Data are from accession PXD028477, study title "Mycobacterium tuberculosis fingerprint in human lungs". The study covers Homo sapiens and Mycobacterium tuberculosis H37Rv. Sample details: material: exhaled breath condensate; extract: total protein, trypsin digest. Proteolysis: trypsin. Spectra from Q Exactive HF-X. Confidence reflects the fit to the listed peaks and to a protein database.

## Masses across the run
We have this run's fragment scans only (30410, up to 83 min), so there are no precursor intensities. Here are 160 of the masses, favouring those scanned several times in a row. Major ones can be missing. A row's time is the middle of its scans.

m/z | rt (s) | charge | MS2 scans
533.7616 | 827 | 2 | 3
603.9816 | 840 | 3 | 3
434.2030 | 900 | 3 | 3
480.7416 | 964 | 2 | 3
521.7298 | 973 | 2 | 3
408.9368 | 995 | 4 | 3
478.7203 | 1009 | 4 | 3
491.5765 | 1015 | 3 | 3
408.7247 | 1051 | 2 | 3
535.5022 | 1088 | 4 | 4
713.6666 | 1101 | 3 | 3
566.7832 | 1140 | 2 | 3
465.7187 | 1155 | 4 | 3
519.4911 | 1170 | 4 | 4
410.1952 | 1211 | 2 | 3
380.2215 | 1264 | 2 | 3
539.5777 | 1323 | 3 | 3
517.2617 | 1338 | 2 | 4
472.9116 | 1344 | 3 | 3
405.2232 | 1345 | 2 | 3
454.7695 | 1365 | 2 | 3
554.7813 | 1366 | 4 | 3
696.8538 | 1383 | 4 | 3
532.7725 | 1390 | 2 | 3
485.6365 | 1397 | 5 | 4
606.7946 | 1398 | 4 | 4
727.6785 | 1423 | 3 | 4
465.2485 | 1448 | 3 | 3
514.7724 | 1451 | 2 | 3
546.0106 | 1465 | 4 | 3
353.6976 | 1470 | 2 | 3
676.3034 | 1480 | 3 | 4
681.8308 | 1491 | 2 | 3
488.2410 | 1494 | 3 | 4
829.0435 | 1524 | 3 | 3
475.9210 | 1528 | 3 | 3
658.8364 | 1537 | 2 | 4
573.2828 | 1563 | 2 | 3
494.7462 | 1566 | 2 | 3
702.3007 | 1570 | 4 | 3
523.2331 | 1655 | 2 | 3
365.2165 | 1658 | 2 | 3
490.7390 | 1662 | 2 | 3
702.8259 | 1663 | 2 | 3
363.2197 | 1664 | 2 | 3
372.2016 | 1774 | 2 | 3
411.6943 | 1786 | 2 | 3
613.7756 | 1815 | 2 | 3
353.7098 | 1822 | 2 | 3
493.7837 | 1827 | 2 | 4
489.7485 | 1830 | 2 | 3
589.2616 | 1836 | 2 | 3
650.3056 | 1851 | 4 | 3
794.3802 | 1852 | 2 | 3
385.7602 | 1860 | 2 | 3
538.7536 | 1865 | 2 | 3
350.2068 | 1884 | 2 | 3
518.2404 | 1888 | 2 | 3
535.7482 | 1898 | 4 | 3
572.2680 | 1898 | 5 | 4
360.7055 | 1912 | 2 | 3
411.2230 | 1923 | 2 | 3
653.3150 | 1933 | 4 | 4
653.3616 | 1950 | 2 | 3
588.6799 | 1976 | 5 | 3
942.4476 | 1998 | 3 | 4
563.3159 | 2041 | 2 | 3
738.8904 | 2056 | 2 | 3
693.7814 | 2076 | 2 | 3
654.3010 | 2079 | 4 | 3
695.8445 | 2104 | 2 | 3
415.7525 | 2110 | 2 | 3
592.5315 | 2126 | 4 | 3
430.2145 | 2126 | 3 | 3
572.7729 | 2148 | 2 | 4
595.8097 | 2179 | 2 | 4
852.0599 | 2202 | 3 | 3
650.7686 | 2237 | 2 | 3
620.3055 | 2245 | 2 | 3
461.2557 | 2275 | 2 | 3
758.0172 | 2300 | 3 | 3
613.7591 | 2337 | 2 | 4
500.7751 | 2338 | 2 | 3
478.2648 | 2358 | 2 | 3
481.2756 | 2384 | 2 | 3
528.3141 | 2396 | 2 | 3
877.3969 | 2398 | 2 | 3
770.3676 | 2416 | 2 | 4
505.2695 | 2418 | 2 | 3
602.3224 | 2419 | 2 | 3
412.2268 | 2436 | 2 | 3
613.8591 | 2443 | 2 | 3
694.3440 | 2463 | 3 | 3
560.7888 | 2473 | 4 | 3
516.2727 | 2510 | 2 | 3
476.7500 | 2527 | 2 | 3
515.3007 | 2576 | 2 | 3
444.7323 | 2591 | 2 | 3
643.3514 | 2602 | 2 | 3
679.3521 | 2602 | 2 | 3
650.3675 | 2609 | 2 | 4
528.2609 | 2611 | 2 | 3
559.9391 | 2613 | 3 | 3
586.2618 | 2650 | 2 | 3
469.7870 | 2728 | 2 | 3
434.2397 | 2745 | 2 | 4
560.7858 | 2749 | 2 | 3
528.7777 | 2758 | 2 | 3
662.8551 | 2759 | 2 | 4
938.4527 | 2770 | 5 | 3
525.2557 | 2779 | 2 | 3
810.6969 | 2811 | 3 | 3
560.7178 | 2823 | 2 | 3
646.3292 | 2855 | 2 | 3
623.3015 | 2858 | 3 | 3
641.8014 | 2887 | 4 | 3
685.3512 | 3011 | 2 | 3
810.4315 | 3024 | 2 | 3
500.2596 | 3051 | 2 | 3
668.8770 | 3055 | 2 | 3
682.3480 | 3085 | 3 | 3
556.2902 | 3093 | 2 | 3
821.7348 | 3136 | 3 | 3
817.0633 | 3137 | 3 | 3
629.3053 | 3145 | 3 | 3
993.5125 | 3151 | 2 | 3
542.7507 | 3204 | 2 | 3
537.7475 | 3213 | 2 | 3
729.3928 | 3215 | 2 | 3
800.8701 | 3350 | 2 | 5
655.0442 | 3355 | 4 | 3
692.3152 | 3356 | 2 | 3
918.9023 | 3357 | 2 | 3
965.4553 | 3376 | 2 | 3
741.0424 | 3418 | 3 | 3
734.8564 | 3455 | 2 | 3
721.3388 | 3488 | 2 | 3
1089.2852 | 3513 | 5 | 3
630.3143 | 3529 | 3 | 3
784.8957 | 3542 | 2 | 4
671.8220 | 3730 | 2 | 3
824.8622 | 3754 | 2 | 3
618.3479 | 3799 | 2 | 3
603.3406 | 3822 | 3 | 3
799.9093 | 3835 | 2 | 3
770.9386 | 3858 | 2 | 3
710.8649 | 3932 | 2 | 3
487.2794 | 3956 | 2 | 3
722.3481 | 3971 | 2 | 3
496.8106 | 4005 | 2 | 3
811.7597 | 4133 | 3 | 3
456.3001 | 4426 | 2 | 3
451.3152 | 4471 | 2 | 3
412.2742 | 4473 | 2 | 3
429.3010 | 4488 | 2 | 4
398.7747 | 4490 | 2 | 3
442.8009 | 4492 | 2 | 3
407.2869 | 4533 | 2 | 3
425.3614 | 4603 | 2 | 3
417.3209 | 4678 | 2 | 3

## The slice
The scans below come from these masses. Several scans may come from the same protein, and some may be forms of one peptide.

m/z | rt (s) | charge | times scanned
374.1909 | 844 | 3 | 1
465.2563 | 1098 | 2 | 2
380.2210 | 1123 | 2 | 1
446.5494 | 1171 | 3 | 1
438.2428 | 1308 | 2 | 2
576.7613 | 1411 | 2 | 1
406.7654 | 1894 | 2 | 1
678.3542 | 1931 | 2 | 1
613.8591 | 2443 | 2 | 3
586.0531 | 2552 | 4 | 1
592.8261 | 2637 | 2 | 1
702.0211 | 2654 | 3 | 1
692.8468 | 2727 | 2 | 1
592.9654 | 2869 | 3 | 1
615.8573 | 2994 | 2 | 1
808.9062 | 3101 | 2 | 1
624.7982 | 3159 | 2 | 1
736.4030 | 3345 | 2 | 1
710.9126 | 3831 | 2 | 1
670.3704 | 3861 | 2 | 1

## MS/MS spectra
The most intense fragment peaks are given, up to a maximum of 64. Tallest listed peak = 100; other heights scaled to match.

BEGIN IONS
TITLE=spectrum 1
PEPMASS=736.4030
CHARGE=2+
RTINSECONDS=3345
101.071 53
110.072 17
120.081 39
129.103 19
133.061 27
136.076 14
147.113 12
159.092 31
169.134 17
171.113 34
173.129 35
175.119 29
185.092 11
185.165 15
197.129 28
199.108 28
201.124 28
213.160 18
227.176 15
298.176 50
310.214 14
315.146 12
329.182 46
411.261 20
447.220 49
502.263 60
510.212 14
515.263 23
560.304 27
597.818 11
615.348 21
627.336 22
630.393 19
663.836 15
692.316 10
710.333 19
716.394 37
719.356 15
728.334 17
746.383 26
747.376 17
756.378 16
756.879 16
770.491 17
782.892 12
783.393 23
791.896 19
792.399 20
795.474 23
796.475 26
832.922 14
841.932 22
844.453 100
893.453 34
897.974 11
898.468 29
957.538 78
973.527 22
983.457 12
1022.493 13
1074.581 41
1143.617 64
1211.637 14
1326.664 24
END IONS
ID: SLQWIQTLPTER [90%]
Peaks accounted for:
101.07  imm. Q
159.09  imm. W
173.13  a2
175.12  y1
201.12  b2
329.18  b3
502.26  y4
515.26  b4
615.35  y5
627.34  y10-H2O^2
716.39  y6
844.45  y7
957.54  y8
1143.62  y9
Probably mixed in: EGFGHLSPTGTTEFWLGNEK [z=3] - y1 147.11, y4 447.22, y5 560.30, b7 728.33, y6 746.38, y7 893.45, b10 983.46, y8 1022.49

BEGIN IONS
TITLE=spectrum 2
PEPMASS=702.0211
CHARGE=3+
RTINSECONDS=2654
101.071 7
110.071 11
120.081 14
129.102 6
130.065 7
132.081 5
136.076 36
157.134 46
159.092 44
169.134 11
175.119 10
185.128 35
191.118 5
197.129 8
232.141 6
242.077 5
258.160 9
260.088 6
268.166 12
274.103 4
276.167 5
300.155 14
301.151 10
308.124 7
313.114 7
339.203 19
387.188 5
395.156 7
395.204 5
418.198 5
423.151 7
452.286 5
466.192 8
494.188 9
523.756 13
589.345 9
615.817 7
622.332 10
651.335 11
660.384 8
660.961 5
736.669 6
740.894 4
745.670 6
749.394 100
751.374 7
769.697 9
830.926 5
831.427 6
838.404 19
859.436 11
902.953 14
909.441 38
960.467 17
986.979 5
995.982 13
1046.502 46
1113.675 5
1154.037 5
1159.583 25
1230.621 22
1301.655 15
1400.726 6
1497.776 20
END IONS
ID: IADSGYPVAALHASEGGIYGR [99%]
Peaks accounted for:
110.07  imm. H
136.08  imm. Y
157.13  a2
169.13  internal-PV-CO
175.12  y1
185.13  b2
197.13  internal-PV
232.14  y2
242.08  internal-DSG-H2O
260.09  internal-DSG
268.17  internal-PVA
274.10  internal-ADS
300.16  b3
308.12  internal-SGY
339.20  internal-PVAA
387.19  b4
395.20  y3
423.15  internal-DSGY
452.29  internal-PVAAL
523.76  y10^2
589.35  internal-PVAALH
615.82  y12^2
622.33  y6
651.34  y13^2
749.39  y15^2
751.37  y7
830.93  y16^2
831.43  y16^2 13C
838.40  y8
859.44  y17^2
902.95  y18^2
909.44  y9
960.47  y19^2
986.98  y20-H2O^2
995.98  y20^2
1046.50  y10
1159.58  y11
1230.62  y12
1301.66  y13
1400.73  y14
1497.78  y15

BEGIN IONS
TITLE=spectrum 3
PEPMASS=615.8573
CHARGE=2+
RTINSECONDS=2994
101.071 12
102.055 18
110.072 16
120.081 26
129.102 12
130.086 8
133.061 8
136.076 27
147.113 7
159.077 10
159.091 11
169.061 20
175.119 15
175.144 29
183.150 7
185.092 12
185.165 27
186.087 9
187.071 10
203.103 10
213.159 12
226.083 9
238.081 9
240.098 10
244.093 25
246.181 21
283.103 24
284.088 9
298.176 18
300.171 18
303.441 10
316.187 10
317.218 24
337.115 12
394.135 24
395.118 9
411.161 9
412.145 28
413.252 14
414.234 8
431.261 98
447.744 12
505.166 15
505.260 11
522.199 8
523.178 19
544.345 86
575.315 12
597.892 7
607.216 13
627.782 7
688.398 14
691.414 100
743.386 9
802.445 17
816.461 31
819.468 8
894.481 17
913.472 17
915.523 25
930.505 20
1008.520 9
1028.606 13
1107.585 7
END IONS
ID: TTLVQITELGR [90%]
Peaks accounted for:
101.07  imm. Q
102.06  imm. E
175.12  y1
185.09  b2-H2O
203.10  b2
298.18  b3-H2O
316.19  b3
575.32  y5
688.40  y6
816.46  y7
915.52  y8
1028.61  y9

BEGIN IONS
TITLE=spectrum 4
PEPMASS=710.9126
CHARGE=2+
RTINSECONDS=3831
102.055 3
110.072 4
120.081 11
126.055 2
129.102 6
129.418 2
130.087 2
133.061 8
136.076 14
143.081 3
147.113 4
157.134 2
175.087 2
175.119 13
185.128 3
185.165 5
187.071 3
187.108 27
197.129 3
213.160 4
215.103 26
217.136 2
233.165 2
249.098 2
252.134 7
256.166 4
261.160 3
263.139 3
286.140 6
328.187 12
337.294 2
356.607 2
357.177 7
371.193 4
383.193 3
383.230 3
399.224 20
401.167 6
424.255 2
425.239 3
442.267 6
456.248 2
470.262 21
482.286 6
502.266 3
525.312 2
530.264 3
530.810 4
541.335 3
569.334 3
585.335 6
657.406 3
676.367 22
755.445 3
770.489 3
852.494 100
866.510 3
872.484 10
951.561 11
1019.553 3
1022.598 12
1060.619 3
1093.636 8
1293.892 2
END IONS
ID: DVLAAVPGLPVVDR [99%]
Peaks accounted for:
143.08  internal-AA
157.13  internal-LA-CO
175.12  y1
185.13  internal-LA
185.17  internal-VL-CO
187.11  a2
197.13  internal-VP
213.16  internal-VL
215.10  b2
256.17  internal-LAA
328.19  b3
399.22  b4
442.27  a5
470.26  b5
541.34  a6
569.33  b6
585.34  y5
755.45  y7
852.49  y8
951.56  y9
1022.60  y10
1093.64  y11

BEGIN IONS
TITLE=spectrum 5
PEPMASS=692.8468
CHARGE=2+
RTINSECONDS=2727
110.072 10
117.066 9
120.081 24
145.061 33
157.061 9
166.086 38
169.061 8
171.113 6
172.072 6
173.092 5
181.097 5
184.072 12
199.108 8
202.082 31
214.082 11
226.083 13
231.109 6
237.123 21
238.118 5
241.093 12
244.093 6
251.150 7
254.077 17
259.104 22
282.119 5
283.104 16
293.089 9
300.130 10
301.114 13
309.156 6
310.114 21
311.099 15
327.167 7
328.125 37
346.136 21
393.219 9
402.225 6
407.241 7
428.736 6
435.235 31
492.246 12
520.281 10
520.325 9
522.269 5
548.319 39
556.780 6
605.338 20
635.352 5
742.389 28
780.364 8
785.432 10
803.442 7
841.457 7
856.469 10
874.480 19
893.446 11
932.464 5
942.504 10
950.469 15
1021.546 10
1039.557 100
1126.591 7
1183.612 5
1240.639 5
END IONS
ID: SGGGSPTVHIGPTAF [99%]
Peaks accounted for:
110.07  imm. H
117.07  a2
120.08  imm. F
145.06  b2
166.09  y1
171.11  internal-IG
172.07  internal-GGG
173.09  internal-TA
181.10  internal-PT-H2O
184.07  b3-H2O
199.11  internal-PT
202.08  b3
231.11  a4
237.12  y2
241.09  b4-H2O
251.15  internal-HI
259.10  b4
327.17  internal-GPTA
328.13  b5-H2O
346.14  b5
407.24  internal-VHIG
435.24  internal-PTVH
492.25  y5
520.28  y10^2
548.32  internal-PTVHI
605.34  internal-PTVHIG
742.39  y7
780.36  b9
841.46  y8
893.45  b10
932.46  b11-H2O
942.50  y9
950.47  b11
1021.55  y10-H2O
1039.56  y10
1126.59  y11
1183.61  y12
1240.64  y13

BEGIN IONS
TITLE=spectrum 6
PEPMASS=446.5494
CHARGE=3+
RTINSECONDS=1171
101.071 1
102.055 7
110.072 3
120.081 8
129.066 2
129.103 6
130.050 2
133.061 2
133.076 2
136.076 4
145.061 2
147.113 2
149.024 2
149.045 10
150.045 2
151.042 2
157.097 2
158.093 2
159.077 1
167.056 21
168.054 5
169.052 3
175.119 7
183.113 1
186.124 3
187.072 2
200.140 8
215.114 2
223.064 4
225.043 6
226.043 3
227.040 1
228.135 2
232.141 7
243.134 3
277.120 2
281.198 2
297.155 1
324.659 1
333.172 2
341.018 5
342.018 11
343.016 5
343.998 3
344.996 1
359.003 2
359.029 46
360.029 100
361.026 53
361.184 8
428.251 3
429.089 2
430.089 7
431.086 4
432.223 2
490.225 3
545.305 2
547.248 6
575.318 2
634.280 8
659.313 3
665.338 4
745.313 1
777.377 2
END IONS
ID: GKLEFESGEEGR [90%]
Peaks accounted for:
102.06  imm. E
120.08  imm. F
158.09  y1-NH3
175.12  y1
186.12  b2
215.11  y2-NH3
232.14  y2
281.20  b3-H2O
361.18  y3
428.25  b4
490.23  y4
547.25  y5
575.32  b5
634.28  y6
745.31  y7-H2O

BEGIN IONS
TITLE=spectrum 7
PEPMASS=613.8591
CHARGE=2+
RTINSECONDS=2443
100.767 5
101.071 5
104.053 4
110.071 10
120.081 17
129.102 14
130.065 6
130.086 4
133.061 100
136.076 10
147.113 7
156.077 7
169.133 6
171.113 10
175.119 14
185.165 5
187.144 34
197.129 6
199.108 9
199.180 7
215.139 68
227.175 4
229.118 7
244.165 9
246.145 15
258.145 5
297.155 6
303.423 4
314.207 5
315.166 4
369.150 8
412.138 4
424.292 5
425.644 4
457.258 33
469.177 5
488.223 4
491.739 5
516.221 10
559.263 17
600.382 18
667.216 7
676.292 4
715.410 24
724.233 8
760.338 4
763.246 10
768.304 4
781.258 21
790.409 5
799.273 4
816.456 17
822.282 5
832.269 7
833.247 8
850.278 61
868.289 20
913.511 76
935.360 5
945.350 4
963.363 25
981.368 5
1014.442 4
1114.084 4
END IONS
ID: TLVPTDGAVVVR [99%]
Peaks accounted for:
175.12  y1
187.14  a2
197.13  b2-H2O
215.14  b2
314.21  b3
457.26  y9^2
600.38  y6
715.41  y7
816.46  y8
913.51  y9

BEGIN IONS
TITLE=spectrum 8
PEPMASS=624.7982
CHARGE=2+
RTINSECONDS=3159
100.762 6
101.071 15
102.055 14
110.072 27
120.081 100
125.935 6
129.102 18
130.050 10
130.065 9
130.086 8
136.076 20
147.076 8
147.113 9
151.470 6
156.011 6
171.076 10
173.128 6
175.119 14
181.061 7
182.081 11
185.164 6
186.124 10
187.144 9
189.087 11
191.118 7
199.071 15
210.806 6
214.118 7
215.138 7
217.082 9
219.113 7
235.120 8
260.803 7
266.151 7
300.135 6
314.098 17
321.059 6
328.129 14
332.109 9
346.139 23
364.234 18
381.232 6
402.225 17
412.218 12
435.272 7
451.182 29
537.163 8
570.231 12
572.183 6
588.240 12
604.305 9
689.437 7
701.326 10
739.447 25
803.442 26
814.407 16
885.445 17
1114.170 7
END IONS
ID: ESFALLHPDGY [99%]
Peaks accounted for:
102.06  a1
110.07  imm. H
120.08  imm. F
136.08  imm. Y
182.08  y1
189.09  a2
191.12  internal-FA-CO
199.07  b2-H2O
217.08  b2
219.11  internal-FA
235.12  internal-HP
346.14  b3-H2O
364.23  internal-LLH
435.27  internal-ALLH
451.18  y4
570.23  y5-H2O
588.24  y5
701.33  y6
814.41  y7
885.45  y8

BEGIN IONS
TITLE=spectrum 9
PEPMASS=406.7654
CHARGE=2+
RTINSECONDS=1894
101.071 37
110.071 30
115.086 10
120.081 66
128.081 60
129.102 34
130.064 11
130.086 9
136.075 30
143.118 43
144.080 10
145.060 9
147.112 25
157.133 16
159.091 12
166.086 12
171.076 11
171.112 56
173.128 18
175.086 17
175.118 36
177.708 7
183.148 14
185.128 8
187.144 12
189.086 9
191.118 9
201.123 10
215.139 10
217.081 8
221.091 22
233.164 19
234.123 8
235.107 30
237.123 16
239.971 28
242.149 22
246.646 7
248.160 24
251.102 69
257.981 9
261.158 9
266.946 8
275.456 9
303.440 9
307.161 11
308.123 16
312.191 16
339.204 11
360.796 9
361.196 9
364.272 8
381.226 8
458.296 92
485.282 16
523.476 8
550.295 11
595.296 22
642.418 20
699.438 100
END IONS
ID: IGALPITK [99%]
Peaks accounted for:
129.10  y1-H2O
130.09  y1-NH3
143.12  a2
147.11  y1
171.11  b2
242.15  b3
248.16  y2
312.19  internal-PIT
339.20  internal-GALP
458.30  y4
642.42  y6
699.44  y7

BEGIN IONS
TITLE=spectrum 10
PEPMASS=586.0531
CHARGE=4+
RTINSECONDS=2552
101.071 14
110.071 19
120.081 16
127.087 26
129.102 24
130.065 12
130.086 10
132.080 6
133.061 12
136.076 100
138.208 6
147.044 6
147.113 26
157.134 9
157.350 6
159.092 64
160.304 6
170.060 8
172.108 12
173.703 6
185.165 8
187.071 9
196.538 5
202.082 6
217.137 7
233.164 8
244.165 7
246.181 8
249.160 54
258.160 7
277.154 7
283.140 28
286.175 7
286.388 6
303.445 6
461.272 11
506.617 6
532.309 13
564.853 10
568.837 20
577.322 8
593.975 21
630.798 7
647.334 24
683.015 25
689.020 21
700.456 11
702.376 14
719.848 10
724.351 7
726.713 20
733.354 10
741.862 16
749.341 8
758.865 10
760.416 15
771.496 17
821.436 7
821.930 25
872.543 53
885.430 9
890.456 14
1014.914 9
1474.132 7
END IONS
ID: YIEGVHGERPWGTVLDAGTGVK [99%]
Peaks accounted for:
110.07  imm. H
129.10  y1-H2O
130.09  y1-NH3
136.08  imm. Y
147.11  y1
159.09  imm. W
187.07  internal-EG
246.18  y2
249.16  a2
277.15  b2
286.18  y3-NH3
461.27  y5
532.31  y6
593.98  y17^3
647.33  y7
689.02  y20^3
726.71  y21^3
741.86  b13^2
760.42  y8
821.93  y16^2
890.46  y17^2

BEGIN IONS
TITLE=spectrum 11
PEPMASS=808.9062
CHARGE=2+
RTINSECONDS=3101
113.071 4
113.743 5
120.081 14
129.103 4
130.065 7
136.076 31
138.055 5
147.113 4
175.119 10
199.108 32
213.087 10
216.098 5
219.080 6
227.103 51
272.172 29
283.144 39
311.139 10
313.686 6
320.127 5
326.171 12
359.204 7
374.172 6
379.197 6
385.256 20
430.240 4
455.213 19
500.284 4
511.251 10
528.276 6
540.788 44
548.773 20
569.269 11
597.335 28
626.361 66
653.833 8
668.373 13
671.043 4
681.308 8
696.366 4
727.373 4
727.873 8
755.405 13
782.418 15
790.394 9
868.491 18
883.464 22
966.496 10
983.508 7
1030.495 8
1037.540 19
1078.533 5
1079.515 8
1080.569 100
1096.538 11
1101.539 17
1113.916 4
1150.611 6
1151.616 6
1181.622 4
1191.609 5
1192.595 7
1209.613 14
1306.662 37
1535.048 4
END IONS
ID: YFPEPDLEPVAPSR [90%]
Peaks accounted for:
120.08  imm. F
136.08  imm. Y
175.12  y1
199.11  internal-PE-CO
213.09  internal-PD
227.10  internal-PE
283.14  a2
311.14  b2
326.17  internal-PDL
359.20  y3
374.17  internal-FPE
430.24  y4
455.21  internal-EPDL
540.79  y10^2
626.36  y6
653.83  y12^2
681.31  internal-PEPDLE
727.37  y13^2
727.87  y13^2 13C
755.41  y7
868.49  y8
966.50  y9-NH3
983.51  y9
1080.57  y10
1191.61  y11-H2O
1192.60  y11-NH3
1209.61  y11
1306.66  y12
Probably mixed in: VGVTGNPANTNALIAM(ox)TNAPDIPR [z=3] - y2 272.17, y3 385.26, y4 500.28, b6 528.28, y5 597.34, y6 668.37, b8 696.37, y7 782.42, y8 883.46, y9 1030.50, b12 1096.54, y10 1101.54

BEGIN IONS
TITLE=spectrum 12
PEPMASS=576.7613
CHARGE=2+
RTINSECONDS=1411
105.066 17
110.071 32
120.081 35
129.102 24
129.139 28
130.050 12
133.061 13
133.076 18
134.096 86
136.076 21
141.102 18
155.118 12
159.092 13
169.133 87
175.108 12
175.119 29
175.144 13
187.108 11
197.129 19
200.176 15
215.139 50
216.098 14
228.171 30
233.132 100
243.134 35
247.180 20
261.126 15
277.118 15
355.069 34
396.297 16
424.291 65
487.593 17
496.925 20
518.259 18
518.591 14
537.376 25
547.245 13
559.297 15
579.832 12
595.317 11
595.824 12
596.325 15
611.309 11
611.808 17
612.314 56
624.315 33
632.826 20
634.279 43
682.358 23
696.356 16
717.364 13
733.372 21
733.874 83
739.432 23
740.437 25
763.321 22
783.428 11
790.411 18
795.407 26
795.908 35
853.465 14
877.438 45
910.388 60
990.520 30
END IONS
Relative to scan 6, this peptide measures about 185.12 Da lighter. Shared peaks include scan 6's y1, y5 and y6. Moved by the same mass: scan 6's b4 to 243.13 (b2 here).
ID: LEFESGEEGR [99%]
Peaks accounted for:
120.08  imm. F
175.12  y1
215.14  a2
243.13  b2
547.25  y5
634.28  y6
763.32  y7
910.39  y8

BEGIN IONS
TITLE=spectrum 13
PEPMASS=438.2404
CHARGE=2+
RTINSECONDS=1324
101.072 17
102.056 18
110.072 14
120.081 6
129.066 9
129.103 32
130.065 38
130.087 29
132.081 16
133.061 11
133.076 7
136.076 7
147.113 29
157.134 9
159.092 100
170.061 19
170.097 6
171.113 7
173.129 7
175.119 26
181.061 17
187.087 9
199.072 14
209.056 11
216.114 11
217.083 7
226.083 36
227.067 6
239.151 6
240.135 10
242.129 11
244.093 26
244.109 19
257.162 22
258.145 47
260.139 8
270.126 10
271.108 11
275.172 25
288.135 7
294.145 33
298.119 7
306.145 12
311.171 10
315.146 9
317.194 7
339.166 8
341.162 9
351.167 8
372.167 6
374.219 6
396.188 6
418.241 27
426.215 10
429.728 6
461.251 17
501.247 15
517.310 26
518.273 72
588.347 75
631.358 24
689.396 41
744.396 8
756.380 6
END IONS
ID: WTAVTAAR [99%]
Peaks accounted for:
159.09  imm. W
175.12  y1
260.14  a2
270.13  b2-H2O
288.14  b2
317.19  y3
341.16  b3-H2O
418.24  y4
429.73  precursor-NH3^2
517.31  y5
588.35  y6
689.40  y7

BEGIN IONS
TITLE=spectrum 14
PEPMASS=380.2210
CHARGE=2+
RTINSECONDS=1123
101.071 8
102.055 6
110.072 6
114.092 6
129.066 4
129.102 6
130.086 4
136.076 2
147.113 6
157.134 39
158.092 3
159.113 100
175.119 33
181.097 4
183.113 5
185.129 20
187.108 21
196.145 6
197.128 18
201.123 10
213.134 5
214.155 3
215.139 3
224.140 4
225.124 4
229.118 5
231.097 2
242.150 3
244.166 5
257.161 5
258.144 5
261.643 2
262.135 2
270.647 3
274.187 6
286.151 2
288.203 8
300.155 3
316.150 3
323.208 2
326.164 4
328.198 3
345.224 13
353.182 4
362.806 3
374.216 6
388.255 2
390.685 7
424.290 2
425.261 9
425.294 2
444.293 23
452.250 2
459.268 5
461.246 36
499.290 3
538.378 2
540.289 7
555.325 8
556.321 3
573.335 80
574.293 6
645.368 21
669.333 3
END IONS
ID: SVEVAVR [99%]
Peaks accounted for:
102.06  imm. E
158.09  y1-NH3
159.11  a2
175.12  y1
187.11  b2
201.12  internal-VE-CO
229.12  internal-VE
257.16  y2-NH3
274.19  y2
300.16  internal-EVA
316.15  b3
328.20  y3-NH3
345.22  y3
444.29  y4
555.33  y5-H2O
573.34  y5

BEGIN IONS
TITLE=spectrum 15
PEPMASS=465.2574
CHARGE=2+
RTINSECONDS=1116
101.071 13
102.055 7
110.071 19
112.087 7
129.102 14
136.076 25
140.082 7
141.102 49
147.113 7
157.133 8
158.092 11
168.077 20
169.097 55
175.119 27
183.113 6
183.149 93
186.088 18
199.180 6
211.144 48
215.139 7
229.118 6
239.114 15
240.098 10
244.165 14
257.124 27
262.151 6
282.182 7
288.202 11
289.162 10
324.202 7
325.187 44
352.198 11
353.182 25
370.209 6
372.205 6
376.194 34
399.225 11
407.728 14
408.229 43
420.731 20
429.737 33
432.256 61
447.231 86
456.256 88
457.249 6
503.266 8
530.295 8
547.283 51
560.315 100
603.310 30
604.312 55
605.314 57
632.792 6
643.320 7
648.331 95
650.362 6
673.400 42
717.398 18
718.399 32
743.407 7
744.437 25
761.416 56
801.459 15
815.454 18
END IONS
ID: QGAILASGGR [90%]
Peaks accounted for:
101.07  a1
112.09  imm. R-NH3
158.09  a2
168.08  b2-H2O
175.12  y1
186.09  b2
239.11  b3-H2O
240.10  b3-NH3
257.12  b3
289.16  y3
352.20  b4-H2O
353.18  b4-NH3
370.21  b4
376.19  y4
447.23  y5
456.26  precursor-H2O^2
560.32  y6
673.40  y7
744.44  y8
801.46  y9

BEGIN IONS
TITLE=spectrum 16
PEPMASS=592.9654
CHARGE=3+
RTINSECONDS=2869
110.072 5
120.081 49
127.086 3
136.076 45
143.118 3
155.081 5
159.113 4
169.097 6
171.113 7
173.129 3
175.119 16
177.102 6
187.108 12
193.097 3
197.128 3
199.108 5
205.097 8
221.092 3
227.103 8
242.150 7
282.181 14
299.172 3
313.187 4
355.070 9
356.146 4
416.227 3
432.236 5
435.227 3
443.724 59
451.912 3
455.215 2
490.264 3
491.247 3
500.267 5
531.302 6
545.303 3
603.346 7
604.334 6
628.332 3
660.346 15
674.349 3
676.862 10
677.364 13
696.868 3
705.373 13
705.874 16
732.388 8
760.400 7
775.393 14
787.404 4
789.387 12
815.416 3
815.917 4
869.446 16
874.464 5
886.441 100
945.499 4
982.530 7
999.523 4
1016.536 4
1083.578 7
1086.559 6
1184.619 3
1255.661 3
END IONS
ID: FGYGPATTLHELTVDR [90%]
Peaks accounted for:
110.07  imm. H
120.08  imm. F
136.08  imm. Y
175.12  y1
177.10  a2
205.10  b2
435.23  y7^2
490.26  y4
603.35  y5
628.33  y11^2
676.86  y12^2
677.36  y12^2 13C
705.37  y13^2
705.87  y13^2 13C
732.39  y6
815.42  y15^2
815.92  y15^2 13C
869.45  y7
982.53  y8
1083.58  y9
1184.62  y10
1255.66  y11
Probably mixed in: VSIPEEVAWR [z=2] - b2 187.11, y3 432.24, y4 531.30, y5 660.35, y6 789.39, y7 886.44, y8 999.52, y9 1086.56

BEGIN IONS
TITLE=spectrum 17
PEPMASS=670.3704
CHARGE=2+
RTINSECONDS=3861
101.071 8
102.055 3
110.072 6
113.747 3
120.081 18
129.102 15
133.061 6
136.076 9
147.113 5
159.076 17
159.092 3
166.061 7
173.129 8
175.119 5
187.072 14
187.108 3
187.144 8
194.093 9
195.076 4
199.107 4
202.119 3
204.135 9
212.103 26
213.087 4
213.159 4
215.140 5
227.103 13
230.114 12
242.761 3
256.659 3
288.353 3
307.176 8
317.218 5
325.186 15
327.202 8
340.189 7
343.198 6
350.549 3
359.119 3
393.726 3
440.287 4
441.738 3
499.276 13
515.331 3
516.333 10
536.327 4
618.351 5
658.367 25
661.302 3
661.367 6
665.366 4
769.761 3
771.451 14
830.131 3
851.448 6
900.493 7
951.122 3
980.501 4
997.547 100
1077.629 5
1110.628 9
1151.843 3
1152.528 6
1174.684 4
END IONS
ID: QTIPELPWLSR [99%]
Peaks accounted for:
101.07  a1
102.06  imm. E
159.09  imm. W
175.12  y1
187.14  internal-TI-CO
199.11  internal-PE-CO
202.12  a2
212.10  b2-H2O
213.09  b2-NH3
215.14  internal-TI
227.10  internal-PE
230.11  b2
325.19  b3-H2O
340.19  internal-IPE
343.20  b3
499.28  y8^2
658.37  y5
661.37  precursor-H2O^2
771.45  y6
900.49  y7
997.55  y8
1110.63  y9

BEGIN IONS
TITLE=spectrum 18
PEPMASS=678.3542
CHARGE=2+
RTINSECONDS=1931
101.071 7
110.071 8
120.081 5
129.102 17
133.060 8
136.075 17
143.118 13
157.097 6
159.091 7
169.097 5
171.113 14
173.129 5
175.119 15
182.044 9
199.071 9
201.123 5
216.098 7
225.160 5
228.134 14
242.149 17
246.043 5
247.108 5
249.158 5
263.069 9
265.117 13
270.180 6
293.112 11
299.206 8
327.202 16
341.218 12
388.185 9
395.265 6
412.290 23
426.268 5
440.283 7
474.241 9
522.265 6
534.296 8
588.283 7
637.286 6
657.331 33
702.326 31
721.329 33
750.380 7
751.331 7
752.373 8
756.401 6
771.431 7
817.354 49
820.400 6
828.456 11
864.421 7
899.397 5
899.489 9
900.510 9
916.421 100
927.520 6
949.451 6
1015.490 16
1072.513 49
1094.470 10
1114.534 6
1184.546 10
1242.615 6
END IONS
ID: LGLGVVDNNGNGAR [99%]
Peaks accounted for:
129.10  internal-GV-CO
143.12  a2
157.10  internal-GV
171.11  b2
175.12  y1
228.13  internal-GLG
270.18  internal-LGV
327.20  internal-GLGV
341.22  b4
412.29  a5
440.28  b5
474.24  y5
588.28  y6
702.33  y7
817.35  y8
899.40  y9-NH3
916.42  y9
1015.49  y10
1072.51  y11
1242.62  y13

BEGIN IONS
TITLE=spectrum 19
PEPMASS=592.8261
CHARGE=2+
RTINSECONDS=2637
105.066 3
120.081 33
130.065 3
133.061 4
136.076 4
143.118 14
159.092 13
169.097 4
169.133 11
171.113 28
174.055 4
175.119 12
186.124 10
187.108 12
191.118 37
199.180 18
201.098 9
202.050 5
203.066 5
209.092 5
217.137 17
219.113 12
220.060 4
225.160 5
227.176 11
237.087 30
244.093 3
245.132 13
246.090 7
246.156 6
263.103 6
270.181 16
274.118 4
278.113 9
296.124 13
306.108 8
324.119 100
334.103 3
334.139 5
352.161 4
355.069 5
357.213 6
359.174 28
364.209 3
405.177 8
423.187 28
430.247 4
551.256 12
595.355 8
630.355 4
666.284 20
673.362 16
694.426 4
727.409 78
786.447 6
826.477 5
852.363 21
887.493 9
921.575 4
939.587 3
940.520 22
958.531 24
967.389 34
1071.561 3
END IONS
ID: IMNVPAALEAR [99%]
Peaks accounted for:
175.12  y1
217.14  a2
245.13  b2
246.16  y2
359.17  b3
364.21  y7^2
630.36  y6
727.41  y7
826.48  y8
940.52  y9
1071.56  y10
Probably mixed in: LIATIGEQLAR [z=2] - b2 227.18, y6 673.36, y7 786.45, y8 887.49, y9 958.53

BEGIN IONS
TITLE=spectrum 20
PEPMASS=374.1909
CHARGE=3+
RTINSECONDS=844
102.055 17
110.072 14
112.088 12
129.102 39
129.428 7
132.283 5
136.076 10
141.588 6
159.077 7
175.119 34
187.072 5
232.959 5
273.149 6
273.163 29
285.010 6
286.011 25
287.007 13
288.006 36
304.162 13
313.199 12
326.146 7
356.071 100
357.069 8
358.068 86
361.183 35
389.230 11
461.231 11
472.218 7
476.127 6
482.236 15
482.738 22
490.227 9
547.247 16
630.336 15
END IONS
ID: GVRPYGEGER at M+1 [99%]
Peaks accounted for:
102.06  imm. E
112.09  imm. R-NH3
129.10  a2
136.08  imm. Y
175.12  y1
304.16  y2
313.20  b3
361.18  y3
472.22  y4-H2O
482.24  y8^2
482.74  y8^2 13C
490.23  y4
547.25  y5
630.34  b6

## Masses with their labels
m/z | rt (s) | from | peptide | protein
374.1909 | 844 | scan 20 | GVRPYGEGER at M+1 | pyrC
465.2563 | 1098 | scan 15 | QGAILASGGR | gatB
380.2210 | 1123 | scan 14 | SVEVAVR | gatB
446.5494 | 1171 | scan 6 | GKLEFESGEEGR | Possible magnesium chelatase (P71552)
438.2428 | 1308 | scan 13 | WTAVTAAR | Class I SAM-dependent methyltransferase (I6YEW1)
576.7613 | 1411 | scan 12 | LEFESGEEGR | Possible magnesium chelatase (P71552)
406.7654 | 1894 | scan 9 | IGALPITK | Possible transcriptional regulatory protein (I6Y8K3)
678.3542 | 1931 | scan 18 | LGLGVVDNNGNGAR | Serine protease, putative (L7N4F0)
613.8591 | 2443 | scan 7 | TLVPTDGAVVVR | eis
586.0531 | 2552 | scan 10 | YIEGVHGERPWGTVLDAGTGVK | Class I SAM-dependent methyltransferase (I6YEW1)
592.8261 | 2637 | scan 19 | IMNVPAALEAR | eis
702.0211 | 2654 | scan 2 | IADSGYPVAALHASEGGIYGR | eis
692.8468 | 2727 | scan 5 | SGGGSPTVHIGPTAF | Serine protease, putative (L7N4F0)
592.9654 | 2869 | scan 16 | FGYGPATTLHELTVDR | eis
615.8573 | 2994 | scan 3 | TTLVQITELGR | Possible transcriptional regulatory protein (I6Y8K3)
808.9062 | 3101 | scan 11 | YFPEPDLEPVAPSR | gatB
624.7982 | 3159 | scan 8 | ESFALLHPDGY | eis
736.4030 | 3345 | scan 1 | SLQWIQTLPTER | Class I SAM-dependent methyltransferase (I6YEW1)
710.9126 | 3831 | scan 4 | DVLAAVPGLPVVDR | Possible magnesium chelatase (P71552)
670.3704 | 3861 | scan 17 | QTIPELPWLSR | gatB

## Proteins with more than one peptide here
- Scans 1, 10 and 13: 3 peptides of Class I SAM-dependent methyltransferase (Rv2990c, I6YEW1). These scans cover residues 41-82 of its 286 residues.
- Scans 2, 7, 8, 16 and 19: 5 peptides of N-acetyltransferase Eis (eis, P9WFK7). These scans cover residues 38-49, 108-144, 213-223 and 298-308 of its 402 residues.
- Scans 3 and 9: 2 peptides of Possible transcriptional regulatory protein (Rv0737, I6Y8K3). These scans cover residues 70-77 and 113-123 of its 165 residues.
- Scans 4, 6 and 12: 3 peptides of Possible magnesium chelatase (Rv0958, P71552). These scans cover residues 344-355 and 404-417 of its 459 residues.
- Scans 5 and 18: 2 peptides of Serine protease, putative (MT0133, L7N4F0). These scans cover residues 255-283 of its 355 residues.
- Scans 11, 14, 15 and 17: 4 peptides of Aspartyl/glutamyl-tRNA(Asn/Gln) amidotransferase subunit B (gatB, P9WN61). These scans cover residues 255-261, 267-276, 304-317 and 325-335 of its 509 residues.